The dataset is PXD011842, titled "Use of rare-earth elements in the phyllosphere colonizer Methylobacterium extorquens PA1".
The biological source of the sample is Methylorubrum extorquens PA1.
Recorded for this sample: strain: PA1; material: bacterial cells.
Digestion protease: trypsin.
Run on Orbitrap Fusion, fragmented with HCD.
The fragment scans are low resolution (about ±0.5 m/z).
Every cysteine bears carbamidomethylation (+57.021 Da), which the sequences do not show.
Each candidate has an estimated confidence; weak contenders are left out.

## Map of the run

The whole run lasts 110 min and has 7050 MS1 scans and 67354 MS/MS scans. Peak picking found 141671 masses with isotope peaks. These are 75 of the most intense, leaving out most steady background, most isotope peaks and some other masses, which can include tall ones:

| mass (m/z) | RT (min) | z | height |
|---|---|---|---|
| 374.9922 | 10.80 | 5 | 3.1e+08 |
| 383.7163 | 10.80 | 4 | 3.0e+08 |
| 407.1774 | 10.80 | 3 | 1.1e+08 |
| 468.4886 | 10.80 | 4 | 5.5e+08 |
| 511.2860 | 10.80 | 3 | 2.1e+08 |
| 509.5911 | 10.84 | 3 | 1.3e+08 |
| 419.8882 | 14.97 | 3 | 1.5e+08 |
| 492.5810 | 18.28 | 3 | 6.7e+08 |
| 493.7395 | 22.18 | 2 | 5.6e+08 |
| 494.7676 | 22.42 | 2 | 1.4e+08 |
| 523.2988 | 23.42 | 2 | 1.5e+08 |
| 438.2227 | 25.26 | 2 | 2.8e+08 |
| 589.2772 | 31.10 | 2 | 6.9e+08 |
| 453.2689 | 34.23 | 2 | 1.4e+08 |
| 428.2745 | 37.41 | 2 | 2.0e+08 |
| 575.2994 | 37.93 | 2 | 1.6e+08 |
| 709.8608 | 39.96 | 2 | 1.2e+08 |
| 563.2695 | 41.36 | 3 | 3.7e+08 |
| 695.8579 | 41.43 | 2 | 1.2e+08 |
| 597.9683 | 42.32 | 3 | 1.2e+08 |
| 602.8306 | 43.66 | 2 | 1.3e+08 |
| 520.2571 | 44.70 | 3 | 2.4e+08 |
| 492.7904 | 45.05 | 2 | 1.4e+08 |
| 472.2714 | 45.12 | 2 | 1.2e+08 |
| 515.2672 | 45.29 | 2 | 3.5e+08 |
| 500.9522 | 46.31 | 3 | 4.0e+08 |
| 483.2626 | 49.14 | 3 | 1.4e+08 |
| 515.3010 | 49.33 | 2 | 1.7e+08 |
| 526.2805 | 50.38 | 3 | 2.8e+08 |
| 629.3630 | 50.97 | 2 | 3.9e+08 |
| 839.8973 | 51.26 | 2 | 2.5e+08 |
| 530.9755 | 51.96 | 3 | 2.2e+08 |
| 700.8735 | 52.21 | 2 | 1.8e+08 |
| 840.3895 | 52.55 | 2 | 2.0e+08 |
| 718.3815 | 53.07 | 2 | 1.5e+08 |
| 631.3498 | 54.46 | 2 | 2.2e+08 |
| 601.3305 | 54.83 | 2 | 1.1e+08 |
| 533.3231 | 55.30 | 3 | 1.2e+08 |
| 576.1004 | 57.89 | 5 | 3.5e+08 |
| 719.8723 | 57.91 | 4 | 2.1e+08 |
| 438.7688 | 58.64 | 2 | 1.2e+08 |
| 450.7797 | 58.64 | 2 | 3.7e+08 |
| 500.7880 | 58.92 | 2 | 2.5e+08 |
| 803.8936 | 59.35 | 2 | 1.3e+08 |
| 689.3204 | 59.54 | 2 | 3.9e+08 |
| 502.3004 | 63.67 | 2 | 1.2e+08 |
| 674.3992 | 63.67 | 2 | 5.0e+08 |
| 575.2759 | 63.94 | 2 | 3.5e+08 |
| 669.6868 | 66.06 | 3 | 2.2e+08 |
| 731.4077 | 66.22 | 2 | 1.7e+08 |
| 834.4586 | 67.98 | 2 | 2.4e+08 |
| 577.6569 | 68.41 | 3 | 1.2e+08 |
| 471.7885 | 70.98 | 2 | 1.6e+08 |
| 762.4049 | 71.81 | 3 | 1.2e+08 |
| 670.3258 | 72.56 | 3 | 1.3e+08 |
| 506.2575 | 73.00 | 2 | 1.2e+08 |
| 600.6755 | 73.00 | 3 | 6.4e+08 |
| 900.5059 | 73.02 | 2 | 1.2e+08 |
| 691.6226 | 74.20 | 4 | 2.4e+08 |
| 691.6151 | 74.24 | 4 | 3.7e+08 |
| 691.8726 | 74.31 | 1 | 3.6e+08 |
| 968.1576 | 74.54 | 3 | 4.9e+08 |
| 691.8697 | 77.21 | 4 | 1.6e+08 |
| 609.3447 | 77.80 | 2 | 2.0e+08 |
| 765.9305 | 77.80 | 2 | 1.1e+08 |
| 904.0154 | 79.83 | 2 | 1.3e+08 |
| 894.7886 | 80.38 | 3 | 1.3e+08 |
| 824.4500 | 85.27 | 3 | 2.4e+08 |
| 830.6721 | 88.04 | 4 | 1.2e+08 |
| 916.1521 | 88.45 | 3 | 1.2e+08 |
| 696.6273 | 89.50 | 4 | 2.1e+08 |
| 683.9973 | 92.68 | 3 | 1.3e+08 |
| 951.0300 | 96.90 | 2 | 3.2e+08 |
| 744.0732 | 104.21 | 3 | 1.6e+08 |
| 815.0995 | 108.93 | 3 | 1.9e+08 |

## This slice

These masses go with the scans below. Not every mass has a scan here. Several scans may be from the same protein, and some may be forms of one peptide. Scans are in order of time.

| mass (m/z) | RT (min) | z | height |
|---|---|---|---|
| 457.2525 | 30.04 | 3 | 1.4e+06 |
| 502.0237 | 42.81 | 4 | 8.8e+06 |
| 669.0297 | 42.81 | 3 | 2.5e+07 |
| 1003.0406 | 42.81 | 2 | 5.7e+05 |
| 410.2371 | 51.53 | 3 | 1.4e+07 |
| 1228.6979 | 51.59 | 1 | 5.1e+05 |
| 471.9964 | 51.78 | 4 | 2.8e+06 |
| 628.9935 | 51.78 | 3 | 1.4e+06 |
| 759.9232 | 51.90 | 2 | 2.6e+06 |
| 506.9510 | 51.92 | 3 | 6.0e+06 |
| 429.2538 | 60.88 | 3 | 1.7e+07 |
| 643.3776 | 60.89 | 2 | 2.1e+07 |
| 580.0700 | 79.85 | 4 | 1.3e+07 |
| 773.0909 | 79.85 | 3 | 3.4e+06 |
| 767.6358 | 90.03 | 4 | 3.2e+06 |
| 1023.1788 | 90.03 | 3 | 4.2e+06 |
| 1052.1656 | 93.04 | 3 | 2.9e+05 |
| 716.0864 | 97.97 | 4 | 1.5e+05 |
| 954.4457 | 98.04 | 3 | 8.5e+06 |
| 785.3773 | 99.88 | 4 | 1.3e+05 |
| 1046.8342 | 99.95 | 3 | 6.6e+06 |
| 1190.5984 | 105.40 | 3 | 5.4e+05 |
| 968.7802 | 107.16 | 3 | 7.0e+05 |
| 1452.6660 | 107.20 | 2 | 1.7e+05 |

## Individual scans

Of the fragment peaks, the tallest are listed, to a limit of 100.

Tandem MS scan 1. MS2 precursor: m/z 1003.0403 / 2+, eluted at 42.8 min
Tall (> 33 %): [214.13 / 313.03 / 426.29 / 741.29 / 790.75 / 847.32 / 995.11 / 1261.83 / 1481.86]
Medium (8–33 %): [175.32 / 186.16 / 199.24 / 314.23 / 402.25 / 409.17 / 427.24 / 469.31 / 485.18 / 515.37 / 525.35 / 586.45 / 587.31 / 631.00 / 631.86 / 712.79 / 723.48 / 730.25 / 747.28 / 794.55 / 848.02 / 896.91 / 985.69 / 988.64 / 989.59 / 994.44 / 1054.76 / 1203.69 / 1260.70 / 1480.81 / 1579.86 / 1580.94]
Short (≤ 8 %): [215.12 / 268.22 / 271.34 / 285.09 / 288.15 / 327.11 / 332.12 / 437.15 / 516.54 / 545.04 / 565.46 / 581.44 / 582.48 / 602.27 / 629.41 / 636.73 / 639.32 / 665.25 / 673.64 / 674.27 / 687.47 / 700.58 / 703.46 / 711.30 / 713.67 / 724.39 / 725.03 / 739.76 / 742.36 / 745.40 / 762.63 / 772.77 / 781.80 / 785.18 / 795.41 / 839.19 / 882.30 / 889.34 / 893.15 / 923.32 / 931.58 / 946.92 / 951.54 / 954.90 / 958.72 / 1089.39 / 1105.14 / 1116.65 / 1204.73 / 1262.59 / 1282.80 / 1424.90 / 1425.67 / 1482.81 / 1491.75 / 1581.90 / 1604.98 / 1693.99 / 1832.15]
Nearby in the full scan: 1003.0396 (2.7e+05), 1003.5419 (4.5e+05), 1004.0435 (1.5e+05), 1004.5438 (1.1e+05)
Best candidate: NVVIVGYGSQGHAHALNLR
Reliability: 99%
From: Ketol-acid reductoisomerase (NADP(+)) (ilvC, A9VZF3, Methylorubrum extorquens)
Annotation:
y1 175.32
a2 186.16
b2 214.13
y2 288.15
b3 313.03
y3 402.25
b4-NH3 409.17
b4 426.29
y4 515.37
y4 iso1 516.54
b5 525.35
b6-NH3 565.46
b6 582.48
y5 586.45
y12++ 631.00
y13++ 712.79
y6 723.48
y6 iso1 724.39
y14++ 741.29
b7 745.40
y15++ 790.75
y7 794.55
y7 iso1 795.41
y16++ 847.32
y17++ 896.91
y8 931.58
y9 988.64
prec-H2O++ 994.44
y10 1116.65
y11 1203.69
y11 iso1 1204.73
y12 1260.70
b13 1282.80
y14 1480.81
y15 1579.86

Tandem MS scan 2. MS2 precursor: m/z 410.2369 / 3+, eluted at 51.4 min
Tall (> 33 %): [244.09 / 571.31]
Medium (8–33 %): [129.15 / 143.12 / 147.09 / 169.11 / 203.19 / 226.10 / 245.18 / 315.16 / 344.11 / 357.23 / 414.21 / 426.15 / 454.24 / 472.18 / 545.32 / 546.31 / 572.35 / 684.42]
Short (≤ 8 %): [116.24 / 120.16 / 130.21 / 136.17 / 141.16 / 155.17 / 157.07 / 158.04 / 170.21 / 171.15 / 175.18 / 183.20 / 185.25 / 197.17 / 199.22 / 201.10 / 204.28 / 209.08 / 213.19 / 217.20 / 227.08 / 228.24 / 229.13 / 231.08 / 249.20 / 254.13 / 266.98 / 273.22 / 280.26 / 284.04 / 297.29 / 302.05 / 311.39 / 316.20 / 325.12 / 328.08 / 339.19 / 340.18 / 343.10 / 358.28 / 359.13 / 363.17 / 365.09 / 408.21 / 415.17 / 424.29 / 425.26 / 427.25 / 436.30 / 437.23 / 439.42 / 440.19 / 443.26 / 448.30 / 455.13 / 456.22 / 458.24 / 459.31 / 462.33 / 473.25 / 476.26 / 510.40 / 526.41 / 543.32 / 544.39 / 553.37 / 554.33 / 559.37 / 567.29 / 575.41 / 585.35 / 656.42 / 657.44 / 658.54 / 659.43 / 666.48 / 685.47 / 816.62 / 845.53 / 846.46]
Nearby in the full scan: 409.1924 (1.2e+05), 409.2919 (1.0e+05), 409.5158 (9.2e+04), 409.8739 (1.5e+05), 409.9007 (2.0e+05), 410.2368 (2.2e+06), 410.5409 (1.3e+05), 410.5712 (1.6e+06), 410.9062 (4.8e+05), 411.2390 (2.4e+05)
Best candidate: KDLDVLMVAPK
Reliability: 99%
From: Ketol-acid reductoisomerase (NADP(+)) (ilvC, A9VZF3, Methylorubrum extorquens)
Annotation:
y1-H2O 129.15
y1 147.09
b2-H2O or y2-H2O 226.10
y2 or b2 244.09
y5++ 273.22
y3 315.16
b3-H2O 339.19
b3 357.23
b3 iso1 358.28
y4 414.21
y4 iso1 415.17
b4-H2O 454.24
b4-H2O iso1 455.13
b4 472.18
b4 iso1 473.25
y5 545.32
y5 iso1 546.31
b5 571.31
b5 iso1 572.35
b6 684.42
b6 iso1 685.47

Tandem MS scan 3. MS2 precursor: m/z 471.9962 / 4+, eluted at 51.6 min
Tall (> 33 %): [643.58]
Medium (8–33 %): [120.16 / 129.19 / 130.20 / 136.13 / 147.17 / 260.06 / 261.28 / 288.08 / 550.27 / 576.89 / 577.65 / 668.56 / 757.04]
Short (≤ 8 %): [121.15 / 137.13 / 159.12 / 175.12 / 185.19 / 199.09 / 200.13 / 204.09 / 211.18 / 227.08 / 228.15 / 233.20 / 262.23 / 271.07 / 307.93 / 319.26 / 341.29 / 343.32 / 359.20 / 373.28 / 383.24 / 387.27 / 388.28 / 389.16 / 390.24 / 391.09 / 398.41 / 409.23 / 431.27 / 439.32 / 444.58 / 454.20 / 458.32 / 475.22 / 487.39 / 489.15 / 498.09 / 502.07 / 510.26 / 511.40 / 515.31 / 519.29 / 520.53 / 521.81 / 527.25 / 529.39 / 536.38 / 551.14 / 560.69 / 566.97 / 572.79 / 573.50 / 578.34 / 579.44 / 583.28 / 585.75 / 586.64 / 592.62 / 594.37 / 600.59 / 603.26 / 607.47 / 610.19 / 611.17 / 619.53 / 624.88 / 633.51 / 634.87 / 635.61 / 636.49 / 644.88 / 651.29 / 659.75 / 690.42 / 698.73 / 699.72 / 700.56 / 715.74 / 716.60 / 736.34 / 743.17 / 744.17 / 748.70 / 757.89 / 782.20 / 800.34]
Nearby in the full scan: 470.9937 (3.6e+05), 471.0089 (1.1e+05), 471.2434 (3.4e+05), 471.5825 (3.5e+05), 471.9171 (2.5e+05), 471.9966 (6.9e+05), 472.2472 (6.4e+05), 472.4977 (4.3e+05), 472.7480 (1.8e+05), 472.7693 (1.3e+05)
Best candidate: MRVYYDRDADLNLIK
Reliability: 99%
From: Ketol-acid reductoisomerase (NADP(+)) (ilvC, A9VZF3, Methylorubrum extorquens)
Annotation:
y1-H2O 129.19
imm. Y 136.13
y1 147.17
y2 or a2 260.06
b2 288.08
y3 373.28
b3 387.27
y4 487.39
b4 or b8++ 550.27
b9-H2O++ 576.89
b10++ 643.58
y11++ 668.56
b12++ 757.04

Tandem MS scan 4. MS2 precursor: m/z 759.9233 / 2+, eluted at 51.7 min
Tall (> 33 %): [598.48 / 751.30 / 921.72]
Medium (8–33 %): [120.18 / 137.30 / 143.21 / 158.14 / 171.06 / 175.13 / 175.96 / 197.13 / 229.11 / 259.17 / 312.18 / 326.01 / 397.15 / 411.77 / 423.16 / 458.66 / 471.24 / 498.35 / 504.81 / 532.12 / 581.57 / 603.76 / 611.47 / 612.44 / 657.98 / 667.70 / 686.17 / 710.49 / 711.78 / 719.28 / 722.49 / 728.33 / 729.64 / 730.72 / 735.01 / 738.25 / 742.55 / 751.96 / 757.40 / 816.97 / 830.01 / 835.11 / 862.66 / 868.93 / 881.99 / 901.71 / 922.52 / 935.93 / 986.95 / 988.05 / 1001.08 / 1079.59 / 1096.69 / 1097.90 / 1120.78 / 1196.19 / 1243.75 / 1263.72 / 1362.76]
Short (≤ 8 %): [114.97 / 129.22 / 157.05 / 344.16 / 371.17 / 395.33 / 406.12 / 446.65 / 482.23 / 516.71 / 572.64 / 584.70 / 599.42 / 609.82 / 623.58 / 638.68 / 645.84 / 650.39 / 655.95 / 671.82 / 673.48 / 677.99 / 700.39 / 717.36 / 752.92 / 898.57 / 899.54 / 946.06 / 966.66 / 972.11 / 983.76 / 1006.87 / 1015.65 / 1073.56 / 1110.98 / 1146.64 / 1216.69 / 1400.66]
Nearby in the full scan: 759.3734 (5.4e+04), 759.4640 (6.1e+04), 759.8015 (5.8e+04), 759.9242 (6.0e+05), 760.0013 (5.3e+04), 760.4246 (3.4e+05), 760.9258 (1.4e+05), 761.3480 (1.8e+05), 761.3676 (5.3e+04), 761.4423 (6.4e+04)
Best candidate: RVLNDIQSGIFTR
Reliability: 99%
From: Ketol-acid reductoisomerase (NADP(+)) (ilvC, A9VZF3, Methylorubrum extorquens)
Annotation:
imm. F 120.18
a1 129.22
y1-NH3 158.14
y1 175.13
y2-NH3 259.17
y3 423.16
b5 598.48
b5 iso1 599.42
prec-H2O++ 751.30
a8 898.57
y8 921.72
y8 iso1 922.52
b9-NH3 966.66
b10-NH3 1079.59
b10 1096.69
b11 1243.75
y11 1263.72
y12 1362.76

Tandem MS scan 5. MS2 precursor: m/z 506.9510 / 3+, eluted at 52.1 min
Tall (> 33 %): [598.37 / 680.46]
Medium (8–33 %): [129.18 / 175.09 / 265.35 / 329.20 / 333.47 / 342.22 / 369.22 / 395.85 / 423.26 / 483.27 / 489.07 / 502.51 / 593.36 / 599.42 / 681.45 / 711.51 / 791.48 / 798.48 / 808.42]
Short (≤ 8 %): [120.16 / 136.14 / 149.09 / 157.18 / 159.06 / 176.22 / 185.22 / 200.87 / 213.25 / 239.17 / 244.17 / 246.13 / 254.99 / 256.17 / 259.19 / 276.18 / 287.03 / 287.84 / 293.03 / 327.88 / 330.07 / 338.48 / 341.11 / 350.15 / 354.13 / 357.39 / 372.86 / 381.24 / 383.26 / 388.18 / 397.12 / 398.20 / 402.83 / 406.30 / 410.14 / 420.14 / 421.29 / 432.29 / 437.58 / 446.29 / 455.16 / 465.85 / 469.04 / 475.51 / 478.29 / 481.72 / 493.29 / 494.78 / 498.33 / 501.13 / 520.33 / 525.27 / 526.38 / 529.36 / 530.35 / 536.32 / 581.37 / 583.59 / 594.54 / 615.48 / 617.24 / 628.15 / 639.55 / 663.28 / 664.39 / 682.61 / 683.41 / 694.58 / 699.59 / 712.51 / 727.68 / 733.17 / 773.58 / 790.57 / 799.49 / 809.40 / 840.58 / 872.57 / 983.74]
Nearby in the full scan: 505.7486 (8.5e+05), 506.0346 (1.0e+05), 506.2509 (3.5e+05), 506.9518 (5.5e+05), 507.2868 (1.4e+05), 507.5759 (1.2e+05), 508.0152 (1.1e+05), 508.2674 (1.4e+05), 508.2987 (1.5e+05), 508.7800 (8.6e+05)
The same neutral mass as scan 4, in a different charge state and at about the same time. The peaks in common include that scan's b5, y1 and y3.
Best candidate: RVLNDIQSGIFTR
Reliability: 99%
From: Ketol-acid reductoisomerase (NADP(+)) (ilvC, A9VZF3, Methylorubrum extorquens)
Annotation:
imm. F 120.16
a1 129.18
y1 175.09
b2-NH3 239.17
b2 256.17
y2 276.18
b3 369.22
y7-H2O++ 395.85
y3 423.26
b4 or b9-H2O++ 483.27
y4 536.32
b5-NH3 581.37
y5 593.36
y5 iso1 594.54
b5 598.37
b5 iso1 599.42
y6 680.46
y6 iso1 681.45
b6 711.51
b6 iso1 712.51
y7 808.42
y7 iso1 809.40

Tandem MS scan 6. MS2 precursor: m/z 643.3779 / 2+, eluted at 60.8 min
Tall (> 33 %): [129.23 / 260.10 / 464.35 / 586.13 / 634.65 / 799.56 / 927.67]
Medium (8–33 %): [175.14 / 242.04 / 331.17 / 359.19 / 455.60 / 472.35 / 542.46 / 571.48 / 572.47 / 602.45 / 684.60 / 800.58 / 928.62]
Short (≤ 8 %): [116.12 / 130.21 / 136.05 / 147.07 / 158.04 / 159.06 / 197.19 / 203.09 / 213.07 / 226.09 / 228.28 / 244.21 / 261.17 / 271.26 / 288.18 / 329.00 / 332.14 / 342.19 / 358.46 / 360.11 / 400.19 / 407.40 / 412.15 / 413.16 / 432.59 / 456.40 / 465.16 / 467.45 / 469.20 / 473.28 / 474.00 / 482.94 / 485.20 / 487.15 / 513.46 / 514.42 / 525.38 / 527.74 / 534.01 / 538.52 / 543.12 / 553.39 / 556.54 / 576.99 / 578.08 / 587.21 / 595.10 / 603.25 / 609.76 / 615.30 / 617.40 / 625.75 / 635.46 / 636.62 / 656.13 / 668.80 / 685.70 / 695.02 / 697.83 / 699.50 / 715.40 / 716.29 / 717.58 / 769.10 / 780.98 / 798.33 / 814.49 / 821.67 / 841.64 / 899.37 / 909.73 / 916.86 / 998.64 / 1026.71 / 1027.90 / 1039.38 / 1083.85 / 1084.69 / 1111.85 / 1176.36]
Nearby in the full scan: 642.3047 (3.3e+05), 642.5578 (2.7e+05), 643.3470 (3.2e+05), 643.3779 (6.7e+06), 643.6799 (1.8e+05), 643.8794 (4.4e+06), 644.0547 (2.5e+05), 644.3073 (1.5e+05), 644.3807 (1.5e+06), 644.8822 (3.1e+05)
Best candidate: DSGVKDIVIALR
Reliability: 99%
From: Ketol-acid reductoisomerase (NADP(+)) (ilvC, A9VZF3, Methylorubrum extorquens)
Annotation:
y1 or a2 175.14
b2 203.09
b3-H2O 242.04
b3 260.10
y2-NH3 271.26
y2 288.18
a4 331.17
b4 or y3 359.19
y8++ or b9++ 464.35
b5-H2O 469.20
y4 472.35
y4 iso1 473.28
y10++ 542.46
y5-H2O 553.39
y5 571.48
y5 iso1 572.47
y11++ 586.13
b6 602.45
prec-H2O++ 634.65
y6 684.60
y6 iso1 685.70
b7 715.40
b7 iso1 716.29
y7 799.56
y7 iso1 800.58
b8 814.49
y8 927.67
y8 iso1 928.62
b10 998.64
y9 1026.71
y9 iso1 1027.90

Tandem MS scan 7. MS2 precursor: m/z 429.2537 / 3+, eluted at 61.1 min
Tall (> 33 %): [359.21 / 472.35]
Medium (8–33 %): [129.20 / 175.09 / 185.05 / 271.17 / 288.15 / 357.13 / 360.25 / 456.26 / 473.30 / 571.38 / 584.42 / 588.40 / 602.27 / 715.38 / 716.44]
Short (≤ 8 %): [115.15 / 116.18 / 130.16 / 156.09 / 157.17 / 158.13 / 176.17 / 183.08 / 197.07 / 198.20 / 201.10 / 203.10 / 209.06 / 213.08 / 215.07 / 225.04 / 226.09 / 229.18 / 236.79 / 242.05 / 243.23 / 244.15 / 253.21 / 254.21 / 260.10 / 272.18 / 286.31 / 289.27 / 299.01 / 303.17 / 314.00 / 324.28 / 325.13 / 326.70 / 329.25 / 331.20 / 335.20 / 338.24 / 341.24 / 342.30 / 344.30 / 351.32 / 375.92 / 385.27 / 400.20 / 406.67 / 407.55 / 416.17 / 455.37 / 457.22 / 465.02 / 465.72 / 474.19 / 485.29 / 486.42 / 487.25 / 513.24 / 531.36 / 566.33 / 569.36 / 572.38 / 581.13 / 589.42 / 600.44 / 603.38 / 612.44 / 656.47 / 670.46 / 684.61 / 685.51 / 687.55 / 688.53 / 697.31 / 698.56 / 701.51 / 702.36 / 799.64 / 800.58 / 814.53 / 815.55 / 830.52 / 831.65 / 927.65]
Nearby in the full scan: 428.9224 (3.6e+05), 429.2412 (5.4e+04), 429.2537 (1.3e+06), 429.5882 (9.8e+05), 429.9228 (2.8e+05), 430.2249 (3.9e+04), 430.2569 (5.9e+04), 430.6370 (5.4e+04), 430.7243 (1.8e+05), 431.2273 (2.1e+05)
Same neutral mass as scan 6, in a different charge state and at about the same time. Shared peaks include that scan's b2, b3, b6, b7, b8, y2, y4 and y5.
Best candidate: DSGVKDIVIALR
Reliability: 99%
From: Ketol-acid reductoisomerase (NADP(+)) (ilvC, A9VZF3, Methylorubrum extorquens)
Annotation:
y1 175.09
b2-H2O 185.05
b2 203.10
b3-H2O 242.05
b3 260.10
y2-NH3 271.17
y2 288.15
y3 359.21
y3 iso1 360.25
y4 472.35
y4 iso1 473.30
b5 487.25
y5 571.38
b6 602.27
b6 iso1 603.38
b7-H2O 697.31
b7 715.38
b7 iso1 716.44
b8 814.53
b8 iso1 815.55

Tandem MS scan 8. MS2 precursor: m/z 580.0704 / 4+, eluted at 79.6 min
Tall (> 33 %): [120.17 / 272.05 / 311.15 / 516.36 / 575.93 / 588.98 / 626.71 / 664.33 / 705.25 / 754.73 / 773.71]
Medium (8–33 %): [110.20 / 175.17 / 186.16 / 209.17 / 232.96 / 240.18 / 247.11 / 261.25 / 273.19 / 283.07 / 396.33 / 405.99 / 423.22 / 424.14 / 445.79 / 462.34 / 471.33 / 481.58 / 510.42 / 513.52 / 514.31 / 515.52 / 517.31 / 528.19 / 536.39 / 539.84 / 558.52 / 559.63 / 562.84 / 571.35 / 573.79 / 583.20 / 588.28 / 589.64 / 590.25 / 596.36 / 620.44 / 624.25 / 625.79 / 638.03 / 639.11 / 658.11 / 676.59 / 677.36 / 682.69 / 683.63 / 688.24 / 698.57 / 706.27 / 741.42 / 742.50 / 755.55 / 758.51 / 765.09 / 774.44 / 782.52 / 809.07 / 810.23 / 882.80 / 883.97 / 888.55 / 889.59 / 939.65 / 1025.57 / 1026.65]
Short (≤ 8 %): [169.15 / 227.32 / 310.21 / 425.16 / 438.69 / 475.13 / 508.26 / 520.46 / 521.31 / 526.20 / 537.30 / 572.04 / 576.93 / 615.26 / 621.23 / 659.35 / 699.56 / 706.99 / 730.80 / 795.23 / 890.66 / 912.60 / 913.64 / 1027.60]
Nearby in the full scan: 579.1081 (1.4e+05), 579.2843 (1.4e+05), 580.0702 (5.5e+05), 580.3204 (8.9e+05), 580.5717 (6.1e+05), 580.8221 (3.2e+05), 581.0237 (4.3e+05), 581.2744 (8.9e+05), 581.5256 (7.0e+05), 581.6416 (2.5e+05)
Best candidate: QGAALLFAHGLNVHFNLIEPR
Reliability: 99%
From: Ketol-acid reductoisomerase (NADP(+)) (ilvC, A9VZF3, Methylorubrum extorquens)
Annotation:
imm. H 110.20
imm. F 120.17
b2-NH3 169.15
y1 175.17
b2 186.16
y2 272.05
b4-H2O 310.21
b4-NH3 311.15
b5-H2O 423.22
y8++ 513.52
y13+++ 516.36
b6-H2O 536.39
prec-H2O++++ 575.93
y16+++ 626.71
y17+++ 664.33
y11++ 676.59
y12++ 705.25
y6 741.42
y6 iso1 742.50
y13++ 773.71
y14++ 809.07
y15++ 882.80
y7 888.55
y8 1025.57
y8 iso1 1026.65

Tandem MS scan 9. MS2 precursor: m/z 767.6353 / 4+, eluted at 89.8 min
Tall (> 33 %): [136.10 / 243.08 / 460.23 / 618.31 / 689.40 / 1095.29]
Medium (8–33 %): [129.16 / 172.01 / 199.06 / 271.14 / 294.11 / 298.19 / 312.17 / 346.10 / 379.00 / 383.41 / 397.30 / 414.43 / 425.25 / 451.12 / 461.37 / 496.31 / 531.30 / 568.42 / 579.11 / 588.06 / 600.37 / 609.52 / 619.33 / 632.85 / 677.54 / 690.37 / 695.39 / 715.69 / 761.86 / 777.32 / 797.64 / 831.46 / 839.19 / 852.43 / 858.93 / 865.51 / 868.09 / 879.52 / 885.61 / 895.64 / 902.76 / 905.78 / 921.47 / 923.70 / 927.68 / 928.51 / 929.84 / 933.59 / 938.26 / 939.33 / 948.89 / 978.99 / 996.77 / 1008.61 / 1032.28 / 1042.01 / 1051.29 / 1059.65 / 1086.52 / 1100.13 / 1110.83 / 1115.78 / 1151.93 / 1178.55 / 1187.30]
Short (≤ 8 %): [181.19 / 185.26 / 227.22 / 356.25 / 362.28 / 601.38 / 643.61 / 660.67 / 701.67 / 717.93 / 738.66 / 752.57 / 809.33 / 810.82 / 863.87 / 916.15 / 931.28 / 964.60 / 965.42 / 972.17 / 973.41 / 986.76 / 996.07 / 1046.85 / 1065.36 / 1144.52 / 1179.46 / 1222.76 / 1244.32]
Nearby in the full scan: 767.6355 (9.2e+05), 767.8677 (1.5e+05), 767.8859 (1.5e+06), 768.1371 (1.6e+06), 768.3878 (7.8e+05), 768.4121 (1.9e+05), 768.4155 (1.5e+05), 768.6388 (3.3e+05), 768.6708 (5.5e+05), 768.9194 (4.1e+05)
Best candidate: GGGVPTLIAIAQDASGNAHDLGLSYASANGGGR
Reliability: 99%
From: Ketol-acid reductoisomerase (NADP(+)) (ilvC, A9VZF3, Methylorubrum extorquens)
Annotation:
imm. Y 136.10
b3 172.01
b4 271.14
y4 346.10
y5 460.23
y5 iso1 461.37
y6 531.30
y7 618.31
y7 iso1 619.33
y8 689.40
y8 iso1 690.37
b8 695.39
b17++ 761.86
b18++ 797.64
y9 852.43
y18++ 858.93
b10 879.52
y19++ 902.76
b20++ 923.70
y20++ 938.26
y10 939.33
b22++ 1008.61
y22++ 1059.65
b23++ 1065.36
y23++ 1095.29
y25++ 1187.30
y13 1222.76

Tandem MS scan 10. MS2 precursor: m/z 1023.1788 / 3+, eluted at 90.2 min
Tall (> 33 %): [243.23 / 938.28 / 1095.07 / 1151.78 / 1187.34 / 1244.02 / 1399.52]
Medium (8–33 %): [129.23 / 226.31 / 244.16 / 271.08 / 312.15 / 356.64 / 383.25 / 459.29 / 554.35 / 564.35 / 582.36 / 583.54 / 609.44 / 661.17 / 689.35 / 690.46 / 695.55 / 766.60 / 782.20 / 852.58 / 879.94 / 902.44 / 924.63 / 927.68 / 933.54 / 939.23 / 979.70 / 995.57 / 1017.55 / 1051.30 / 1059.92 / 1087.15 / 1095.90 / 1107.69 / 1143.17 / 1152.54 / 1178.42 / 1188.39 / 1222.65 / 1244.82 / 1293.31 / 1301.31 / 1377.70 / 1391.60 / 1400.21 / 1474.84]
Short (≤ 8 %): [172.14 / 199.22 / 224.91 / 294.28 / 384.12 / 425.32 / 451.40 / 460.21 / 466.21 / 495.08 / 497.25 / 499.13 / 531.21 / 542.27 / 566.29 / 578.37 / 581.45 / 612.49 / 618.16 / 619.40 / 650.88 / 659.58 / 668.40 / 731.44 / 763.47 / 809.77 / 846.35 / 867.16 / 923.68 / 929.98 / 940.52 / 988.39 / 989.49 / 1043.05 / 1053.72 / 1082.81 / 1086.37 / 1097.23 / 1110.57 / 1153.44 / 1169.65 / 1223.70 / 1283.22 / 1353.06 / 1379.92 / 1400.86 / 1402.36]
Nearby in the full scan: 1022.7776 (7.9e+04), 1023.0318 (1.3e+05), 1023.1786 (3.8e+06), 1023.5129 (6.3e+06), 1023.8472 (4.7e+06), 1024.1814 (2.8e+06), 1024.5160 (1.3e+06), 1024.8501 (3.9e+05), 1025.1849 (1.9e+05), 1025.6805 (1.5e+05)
Same neutral mass as scan 9, at another charge and at about the same time. Shared peaks include that scan's y8, y9, y13, y19++, y20++, y22++, y23++ and y25++.
Best candidate: GGGVPTLIAIAQDASGNAHDLGLSYASANGGGR
Reliability: 99%
From: Ketol-acid reductoisomerase (NADP(+)) (ilvC, A9VZF3, Methylorubrum extorquens)
Annotation:
b3 172.14
a4 243.23
b4 271.08
y6 531.21
a7 or y17+++ 554.35
b7-H2O 564.35
b7 582.36
y7 618.16
y8 689.35
b8 695.55
b9 766.60
y9 852.58
y19++ 902.44
b20++ 923.68
y20++ 938.28
y21++ 995.57
prec-H2O+++ 1017.55
y22++ 1059.92
y23++ 1095.07
y24++ 1151.78
y25++ 1187.34
y13 1222.65
y13 iso1 1223.70
y26++ 1244.02
y29++ 1399.52
y15 1474.84

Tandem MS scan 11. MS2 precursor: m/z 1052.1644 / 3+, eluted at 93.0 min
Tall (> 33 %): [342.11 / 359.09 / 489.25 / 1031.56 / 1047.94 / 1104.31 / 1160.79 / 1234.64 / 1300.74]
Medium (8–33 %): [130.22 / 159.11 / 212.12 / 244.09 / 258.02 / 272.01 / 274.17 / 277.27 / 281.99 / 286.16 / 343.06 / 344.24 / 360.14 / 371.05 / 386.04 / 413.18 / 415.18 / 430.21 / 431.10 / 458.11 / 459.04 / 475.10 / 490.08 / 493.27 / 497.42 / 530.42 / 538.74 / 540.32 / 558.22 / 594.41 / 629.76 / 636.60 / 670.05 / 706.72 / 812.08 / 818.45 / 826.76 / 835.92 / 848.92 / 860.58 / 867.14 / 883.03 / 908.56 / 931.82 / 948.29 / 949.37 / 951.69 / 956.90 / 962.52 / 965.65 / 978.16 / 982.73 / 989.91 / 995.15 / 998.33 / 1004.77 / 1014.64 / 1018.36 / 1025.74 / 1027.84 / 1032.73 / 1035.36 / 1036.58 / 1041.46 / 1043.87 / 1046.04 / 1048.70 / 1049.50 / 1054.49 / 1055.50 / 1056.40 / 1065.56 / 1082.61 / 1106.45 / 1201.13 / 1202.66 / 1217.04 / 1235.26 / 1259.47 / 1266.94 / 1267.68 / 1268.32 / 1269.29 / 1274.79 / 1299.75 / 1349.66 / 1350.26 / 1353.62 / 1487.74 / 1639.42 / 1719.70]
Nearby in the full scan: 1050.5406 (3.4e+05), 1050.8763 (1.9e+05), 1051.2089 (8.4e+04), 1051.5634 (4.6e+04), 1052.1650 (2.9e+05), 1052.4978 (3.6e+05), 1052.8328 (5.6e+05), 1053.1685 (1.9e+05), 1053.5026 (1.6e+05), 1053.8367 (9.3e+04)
Best candidate: WGDVVMM(ox)LTPDELQGDIYKESLEPNMK
Reliability: 60%
Other possibilities: WGDVVM(ox)MLTPDELQGDIYKESLEPNMK, 40%
From: Ketol-acid reductoisomerase (NADP(+)) (ilvC, A9VZF3, Methylorubrum extorquens)
Annotation for the first candidate:
imm. W 159.11
b2 244.09
b3 359.09
b4 458.11
y4 489.25
y4 iso1 490.08
y7 818.45
y14++ 826.76
y15++ 883.03
b8 948.29
b18-H2O++ or b9-H2O 1031.56
b9 1049.50
y19++ or b19++ 1104.31
y20++ 1160.79
y22++ 1299.75

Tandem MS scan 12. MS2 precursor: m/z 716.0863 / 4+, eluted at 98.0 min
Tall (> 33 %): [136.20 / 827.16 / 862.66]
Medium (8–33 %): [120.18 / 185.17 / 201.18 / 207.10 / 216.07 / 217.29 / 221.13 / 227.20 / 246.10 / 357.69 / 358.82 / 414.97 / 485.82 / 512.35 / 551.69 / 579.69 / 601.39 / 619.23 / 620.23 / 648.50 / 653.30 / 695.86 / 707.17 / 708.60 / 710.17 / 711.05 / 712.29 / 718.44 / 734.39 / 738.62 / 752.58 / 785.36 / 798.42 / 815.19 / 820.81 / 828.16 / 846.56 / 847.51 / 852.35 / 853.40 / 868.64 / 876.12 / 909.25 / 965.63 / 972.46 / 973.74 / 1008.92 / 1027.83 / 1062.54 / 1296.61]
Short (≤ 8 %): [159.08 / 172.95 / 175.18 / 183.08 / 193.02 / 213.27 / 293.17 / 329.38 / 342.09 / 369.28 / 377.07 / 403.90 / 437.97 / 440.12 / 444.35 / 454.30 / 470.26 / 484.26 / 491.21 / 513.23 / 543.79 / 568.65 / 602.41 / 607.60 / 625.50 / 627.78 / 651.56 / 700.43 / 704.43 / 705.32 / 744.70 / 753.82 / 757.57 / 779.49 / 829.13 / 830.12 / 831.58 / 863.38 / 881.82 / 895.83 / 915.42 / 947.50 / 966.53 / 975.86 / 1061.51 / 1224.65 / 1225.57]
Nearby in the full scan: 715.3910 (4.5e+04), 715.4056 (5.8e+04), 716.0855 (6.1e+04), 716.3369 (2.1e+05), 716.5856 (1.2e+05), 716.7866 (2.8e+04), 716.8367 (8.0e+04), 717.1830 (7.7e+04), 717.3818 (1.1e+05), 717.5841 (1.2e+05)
Best candidate: AGFETLVEAGYAPEMAYFECLHEVK
Reliability: 99%
From: Ketol-acid reductoisomerase (NADP(+)) (ilvC, A9VZF3, Methylorubrum extorquens)
Annotation:
imm. F 120.18
imm. Y 136.20
y2 246.10
y4 512.35
b6-H2O 601.39
b6 619.23
y5 625.50
y10++ 648.50
b7-H2O 700.43
b7 or b14++ 718.44
y6 785.36
y13++ 827.16
b8 847.51
y14++ 862.66
b18-H2O++ 965.63
y16++ 972.46
y8 1061.51
y9 1224.65

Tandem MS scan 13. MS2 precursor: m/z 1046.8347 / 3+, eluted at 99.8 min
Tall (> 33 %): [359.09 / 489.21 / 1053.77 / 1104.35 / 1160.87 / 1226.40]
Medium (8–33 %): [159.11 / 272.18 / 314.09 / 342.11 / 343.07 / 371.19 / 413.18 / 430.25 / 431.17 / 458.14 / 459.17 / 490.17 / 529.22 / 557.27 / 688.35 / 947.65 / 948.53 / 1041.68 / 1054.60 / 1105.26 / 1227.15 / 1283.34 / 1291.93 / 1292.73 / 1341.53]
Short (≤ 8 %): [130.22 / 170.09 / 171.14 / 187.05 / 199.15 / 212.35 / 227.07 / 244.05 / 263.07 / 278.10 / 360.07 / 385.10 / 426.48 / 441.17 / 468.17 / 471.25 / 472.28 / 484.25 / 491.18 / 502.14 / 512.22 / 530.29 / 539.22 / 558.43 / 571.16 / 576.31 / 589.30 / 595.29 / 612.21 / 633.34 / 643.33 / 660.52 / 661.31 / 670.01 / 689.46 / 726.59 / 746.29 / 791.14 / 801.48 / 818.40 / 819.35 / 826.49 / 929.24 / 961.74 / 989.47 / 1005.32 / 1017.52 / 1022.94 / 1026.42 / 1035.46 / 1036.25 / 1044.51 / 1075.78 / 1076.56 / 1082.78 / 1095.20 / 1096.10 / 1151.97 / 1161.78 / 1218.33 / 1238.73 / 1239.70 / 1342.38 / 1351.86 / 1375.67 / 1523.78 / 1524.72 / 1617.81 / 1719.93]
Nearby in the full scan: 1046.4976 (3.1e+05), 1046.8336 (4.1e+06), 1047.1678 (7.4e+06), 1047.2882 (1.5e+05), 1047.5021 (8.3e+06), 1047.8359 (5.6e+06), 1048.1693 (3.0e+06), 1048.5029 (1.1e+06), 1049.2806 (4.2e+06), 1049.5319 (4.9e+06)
Best candidate: WGDVVMMLTPDELQGDIYKESLEPNMK
Reliability: 99%
From: Ketol-acid reductoisomerase (NADP(+)) (ilvC, A9VZF3, Methylorubrum extorquens)
Annotation:
imm. W 159.11
b2 244.05
y2 278.10
b3-NH3 342.11
b3 359.09
b3 iso1 360.07
a4 430.25
b4 458.14
b4 iso1 459.17
y4-H2O 471.25
y4 489.21
y4 iso1 490.17
a5 529.22
b5-H2O 539.22
b5 557.27
b5 iso1 558.43
b6 688.35
b6 iso1 689.46
y7 818.40
y14++ 826.49
y16++ 947.65
y18-H2O++ 1044.51
y18++ 1053.77
y19++ 1104.35
y20++ or b20++ 1160.87
y21++ 1226.40
y22++ 1291.93
y23++ 1341.53
y13 1523.78
y13 iso1 1524.72

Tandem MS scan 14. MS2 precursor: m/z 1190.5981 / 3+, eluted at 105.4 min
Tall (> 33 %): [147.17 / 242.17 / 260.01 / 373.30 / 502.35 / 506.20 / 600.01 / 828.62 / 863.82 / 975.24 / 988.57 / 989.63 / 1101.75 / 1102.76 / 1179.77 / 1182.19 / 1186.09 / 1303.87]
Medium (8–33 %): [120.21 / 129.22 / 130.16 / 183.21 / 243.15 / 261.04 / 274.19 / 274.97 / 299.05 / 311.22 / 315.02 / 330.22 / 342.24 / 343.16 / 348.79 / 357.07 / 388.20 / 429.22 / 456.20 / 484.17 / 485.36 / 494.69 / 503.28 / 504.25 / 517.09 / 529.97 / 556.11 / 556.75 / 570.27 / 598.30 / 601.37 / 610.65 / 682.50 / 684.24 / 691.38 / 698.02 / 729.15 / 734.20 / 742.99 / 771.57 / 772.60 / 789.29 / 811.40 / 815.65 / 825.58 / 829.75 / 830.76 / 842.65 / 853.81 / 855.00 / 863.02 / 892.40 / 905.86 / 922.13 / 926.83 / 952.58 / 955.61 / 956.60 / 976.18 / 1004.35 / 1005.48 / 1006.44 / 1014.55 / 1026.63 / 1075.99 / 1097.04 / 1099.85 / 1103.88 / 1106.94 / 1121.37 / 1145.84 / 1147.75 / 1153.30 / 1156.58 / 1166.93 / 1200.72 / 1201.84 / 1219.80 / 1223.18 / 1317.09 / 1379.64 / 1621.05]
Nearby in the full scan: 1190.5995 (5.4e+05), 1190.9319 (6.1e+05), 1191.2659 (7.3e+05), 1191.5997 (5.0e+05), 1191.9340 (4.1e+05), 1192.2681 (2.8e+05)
Best candidate: AGIIETTFKEECETDLFGEQAVLCGGLVELIK
Reliability: 99%
From: Ketol-acid reductoisomerase (NADP(+)) (ilvC, A9VZF3, Methylorubrum extorquens)
Annotation:
imm. F 120.21
b2 or y1-H2O 129.22
y1-NH3 130.16
y1 147.17
b3 242.17
y3 373.30
y4 502.35
y4 iso1 503.28
y5 601.37
y7 771.57
y7 iso1 772.60
y8 828.62
y8 iso1 829.75
b15++ 863.02
y9 988.57
y9 iso1 989.63
y10 1101.75
y11 1200.72
b12 1379.64

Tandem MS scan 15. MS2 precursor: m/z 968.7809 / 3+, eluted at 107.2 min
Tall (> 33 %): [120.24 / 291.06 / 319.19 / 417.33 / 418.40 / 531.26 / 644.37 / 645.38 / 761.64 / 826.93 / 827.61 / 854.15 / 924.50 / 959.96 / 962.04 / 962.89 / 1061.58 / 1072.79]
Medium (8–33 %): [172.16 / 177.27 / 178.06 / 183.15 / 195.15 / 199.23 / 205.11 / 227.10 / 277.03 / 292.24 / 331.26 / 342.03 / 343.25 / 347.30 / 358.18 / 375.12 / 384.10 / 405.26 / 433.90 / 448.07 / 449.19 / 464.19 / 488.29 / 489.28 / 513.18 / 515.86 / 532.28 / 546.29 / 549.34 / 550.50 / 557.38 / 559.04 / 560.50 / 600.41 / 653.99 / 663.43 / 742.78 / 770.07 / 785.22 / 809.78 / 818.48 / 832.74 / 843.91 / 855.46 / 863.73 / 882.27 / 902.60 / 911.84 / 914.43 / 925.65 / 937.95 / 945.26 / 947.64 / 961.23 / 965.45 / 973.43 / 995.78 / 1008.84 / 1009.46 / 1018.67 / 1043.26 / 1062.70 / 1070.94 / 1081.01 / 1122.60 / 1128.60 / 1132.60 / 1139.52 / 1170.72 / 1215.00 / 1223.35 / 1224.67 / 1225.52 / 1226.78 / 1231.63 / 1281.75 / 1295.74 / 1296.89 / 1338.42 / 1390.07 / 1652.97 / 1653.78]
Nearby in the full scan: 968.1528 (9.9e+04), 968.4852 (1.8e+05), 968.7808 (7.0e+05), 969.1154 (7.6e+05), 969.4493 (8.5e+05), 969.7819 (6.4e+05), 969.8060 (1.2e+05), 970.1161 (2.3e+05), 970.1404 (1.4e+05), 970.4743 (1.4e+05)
Relative to scan 12, the neutral mass is about 43.00 Da heavier. Shared peaks include that scan's y8, y9 and y13++.
Best candidate: (carb)-AGFETLVEAGYAPEMAYFECLHEVK
Reliability: 90%
From: Ketol-acid reductoisomerase (NADP(+)) (ilvC, A9VZF3, Methylorubrum extorquens)
Annotation:
imm. F 120.24
b2 172.16
b3 319.19
b5-H2O or y8++ 531.26
b5 549.34
b6-H2O 644.37
y13++ 826.93
y7 914.43
prec-H2O+++ 962.89
b10 1018.67
y8 1061.58
y8 iso1 1062.70
y18++ 1072.79
y9 1224.67
y10 1295.74
y10 iso1 1296.89
y13 1652.97
y13 iso1 1653.78

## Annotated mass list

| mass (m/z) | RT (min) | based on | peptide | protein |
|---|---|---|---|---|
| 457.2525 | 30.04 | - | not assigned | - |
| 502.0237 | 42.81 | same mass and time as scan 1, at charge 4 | NVVIVGYGSQGHAHALNLR | ilvC |
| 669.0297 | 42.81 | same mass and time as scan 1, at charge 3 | NVVIVGYGSQGHAHALNLR | ilvC |
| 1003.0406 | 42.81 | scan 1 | NVVIVGYGSQGHAHALNLR | ilvC |
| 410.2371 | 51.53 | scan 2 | KDLDVLMVAPK | ilvC |
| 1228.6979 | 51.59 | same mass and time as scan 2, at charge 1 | KDLDVLMVAPK | ilvC |
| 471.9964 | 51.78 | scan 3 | MRVYYDRDADLNLIK | ilvC |
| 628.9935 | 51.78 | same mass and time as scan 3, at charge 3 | MRVYYDRDADLNLIK | ilvC |
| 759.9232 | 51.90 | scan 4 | RVLNDIQSGIFTR | ilvC |
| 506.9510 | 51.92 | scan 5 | RVLNDIQSGIFTR | ilvC |
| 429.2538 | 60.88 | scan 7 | DSGVKDIVIALR | ilvC |
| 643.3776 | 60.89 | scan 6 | DSGVKDIVIALR | ilvC |
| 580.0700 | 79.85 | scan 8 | QGAALLFAHGLNVHFNLIEPR | ilvC |
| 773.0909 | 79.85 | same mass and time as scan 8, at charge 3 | QGAALLFAHGLNVHFNLIEPR | ilvC |
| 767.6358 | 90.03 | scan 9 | GGGVPTLIAIAQDASGNAHDLGLSYASANGGGR | ilvC |
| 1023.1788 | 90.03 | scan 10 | GGGVPTLIAIAQDASGNAHDLGLSYASANGGGR | ilvC |
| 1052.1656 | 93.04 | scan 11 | WGDVVMM(ox)LTPDELQGDIYKESLEPNMK (site uncertain) | ilvC |
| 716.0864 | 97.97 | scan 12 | AGFETLVEAGYAPEMAYFECLHEVK | ilvC |
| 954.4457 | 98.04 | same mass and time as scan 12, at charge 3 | AGFETLVEAGYAPEMAYFECLHEVK | ilvC |
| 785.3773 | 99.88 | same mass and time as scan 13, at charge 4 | WGDVVMMLTPDELQGDIYKESLEPNMK | ilvC |
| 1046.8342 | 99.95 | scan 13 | WGDVVMMLTPDELQGDIYKESLEPNMK | ilvC |
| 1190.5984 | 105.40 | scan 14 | AGIIETTFKEECETDLFGEQAVLCGGLVELIK | ilvC |
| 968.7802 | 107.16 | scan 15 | (carb)-AGFETLVEAGYAPEMAYFECLHEVK | ilvC |
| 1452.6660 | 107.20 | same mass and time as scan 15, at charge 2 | (carb)-AGFETLVEAGYAPEMAYFECLHEVK | ilvC |

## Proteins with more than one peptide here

- Scans 1, 2, 3, 4, 5, 6, 7, 8, 9, 10, 11, 12, 13, 14 and 15: 10 peptides of Ketol-acid reductoisomerase (NADP(+)) (ilvC, A9VZF3, Methylorubrum extorquens). These scans cover residues 1-15, 18-48, 73-131, 144-233 and 277-289 of its 339 residues.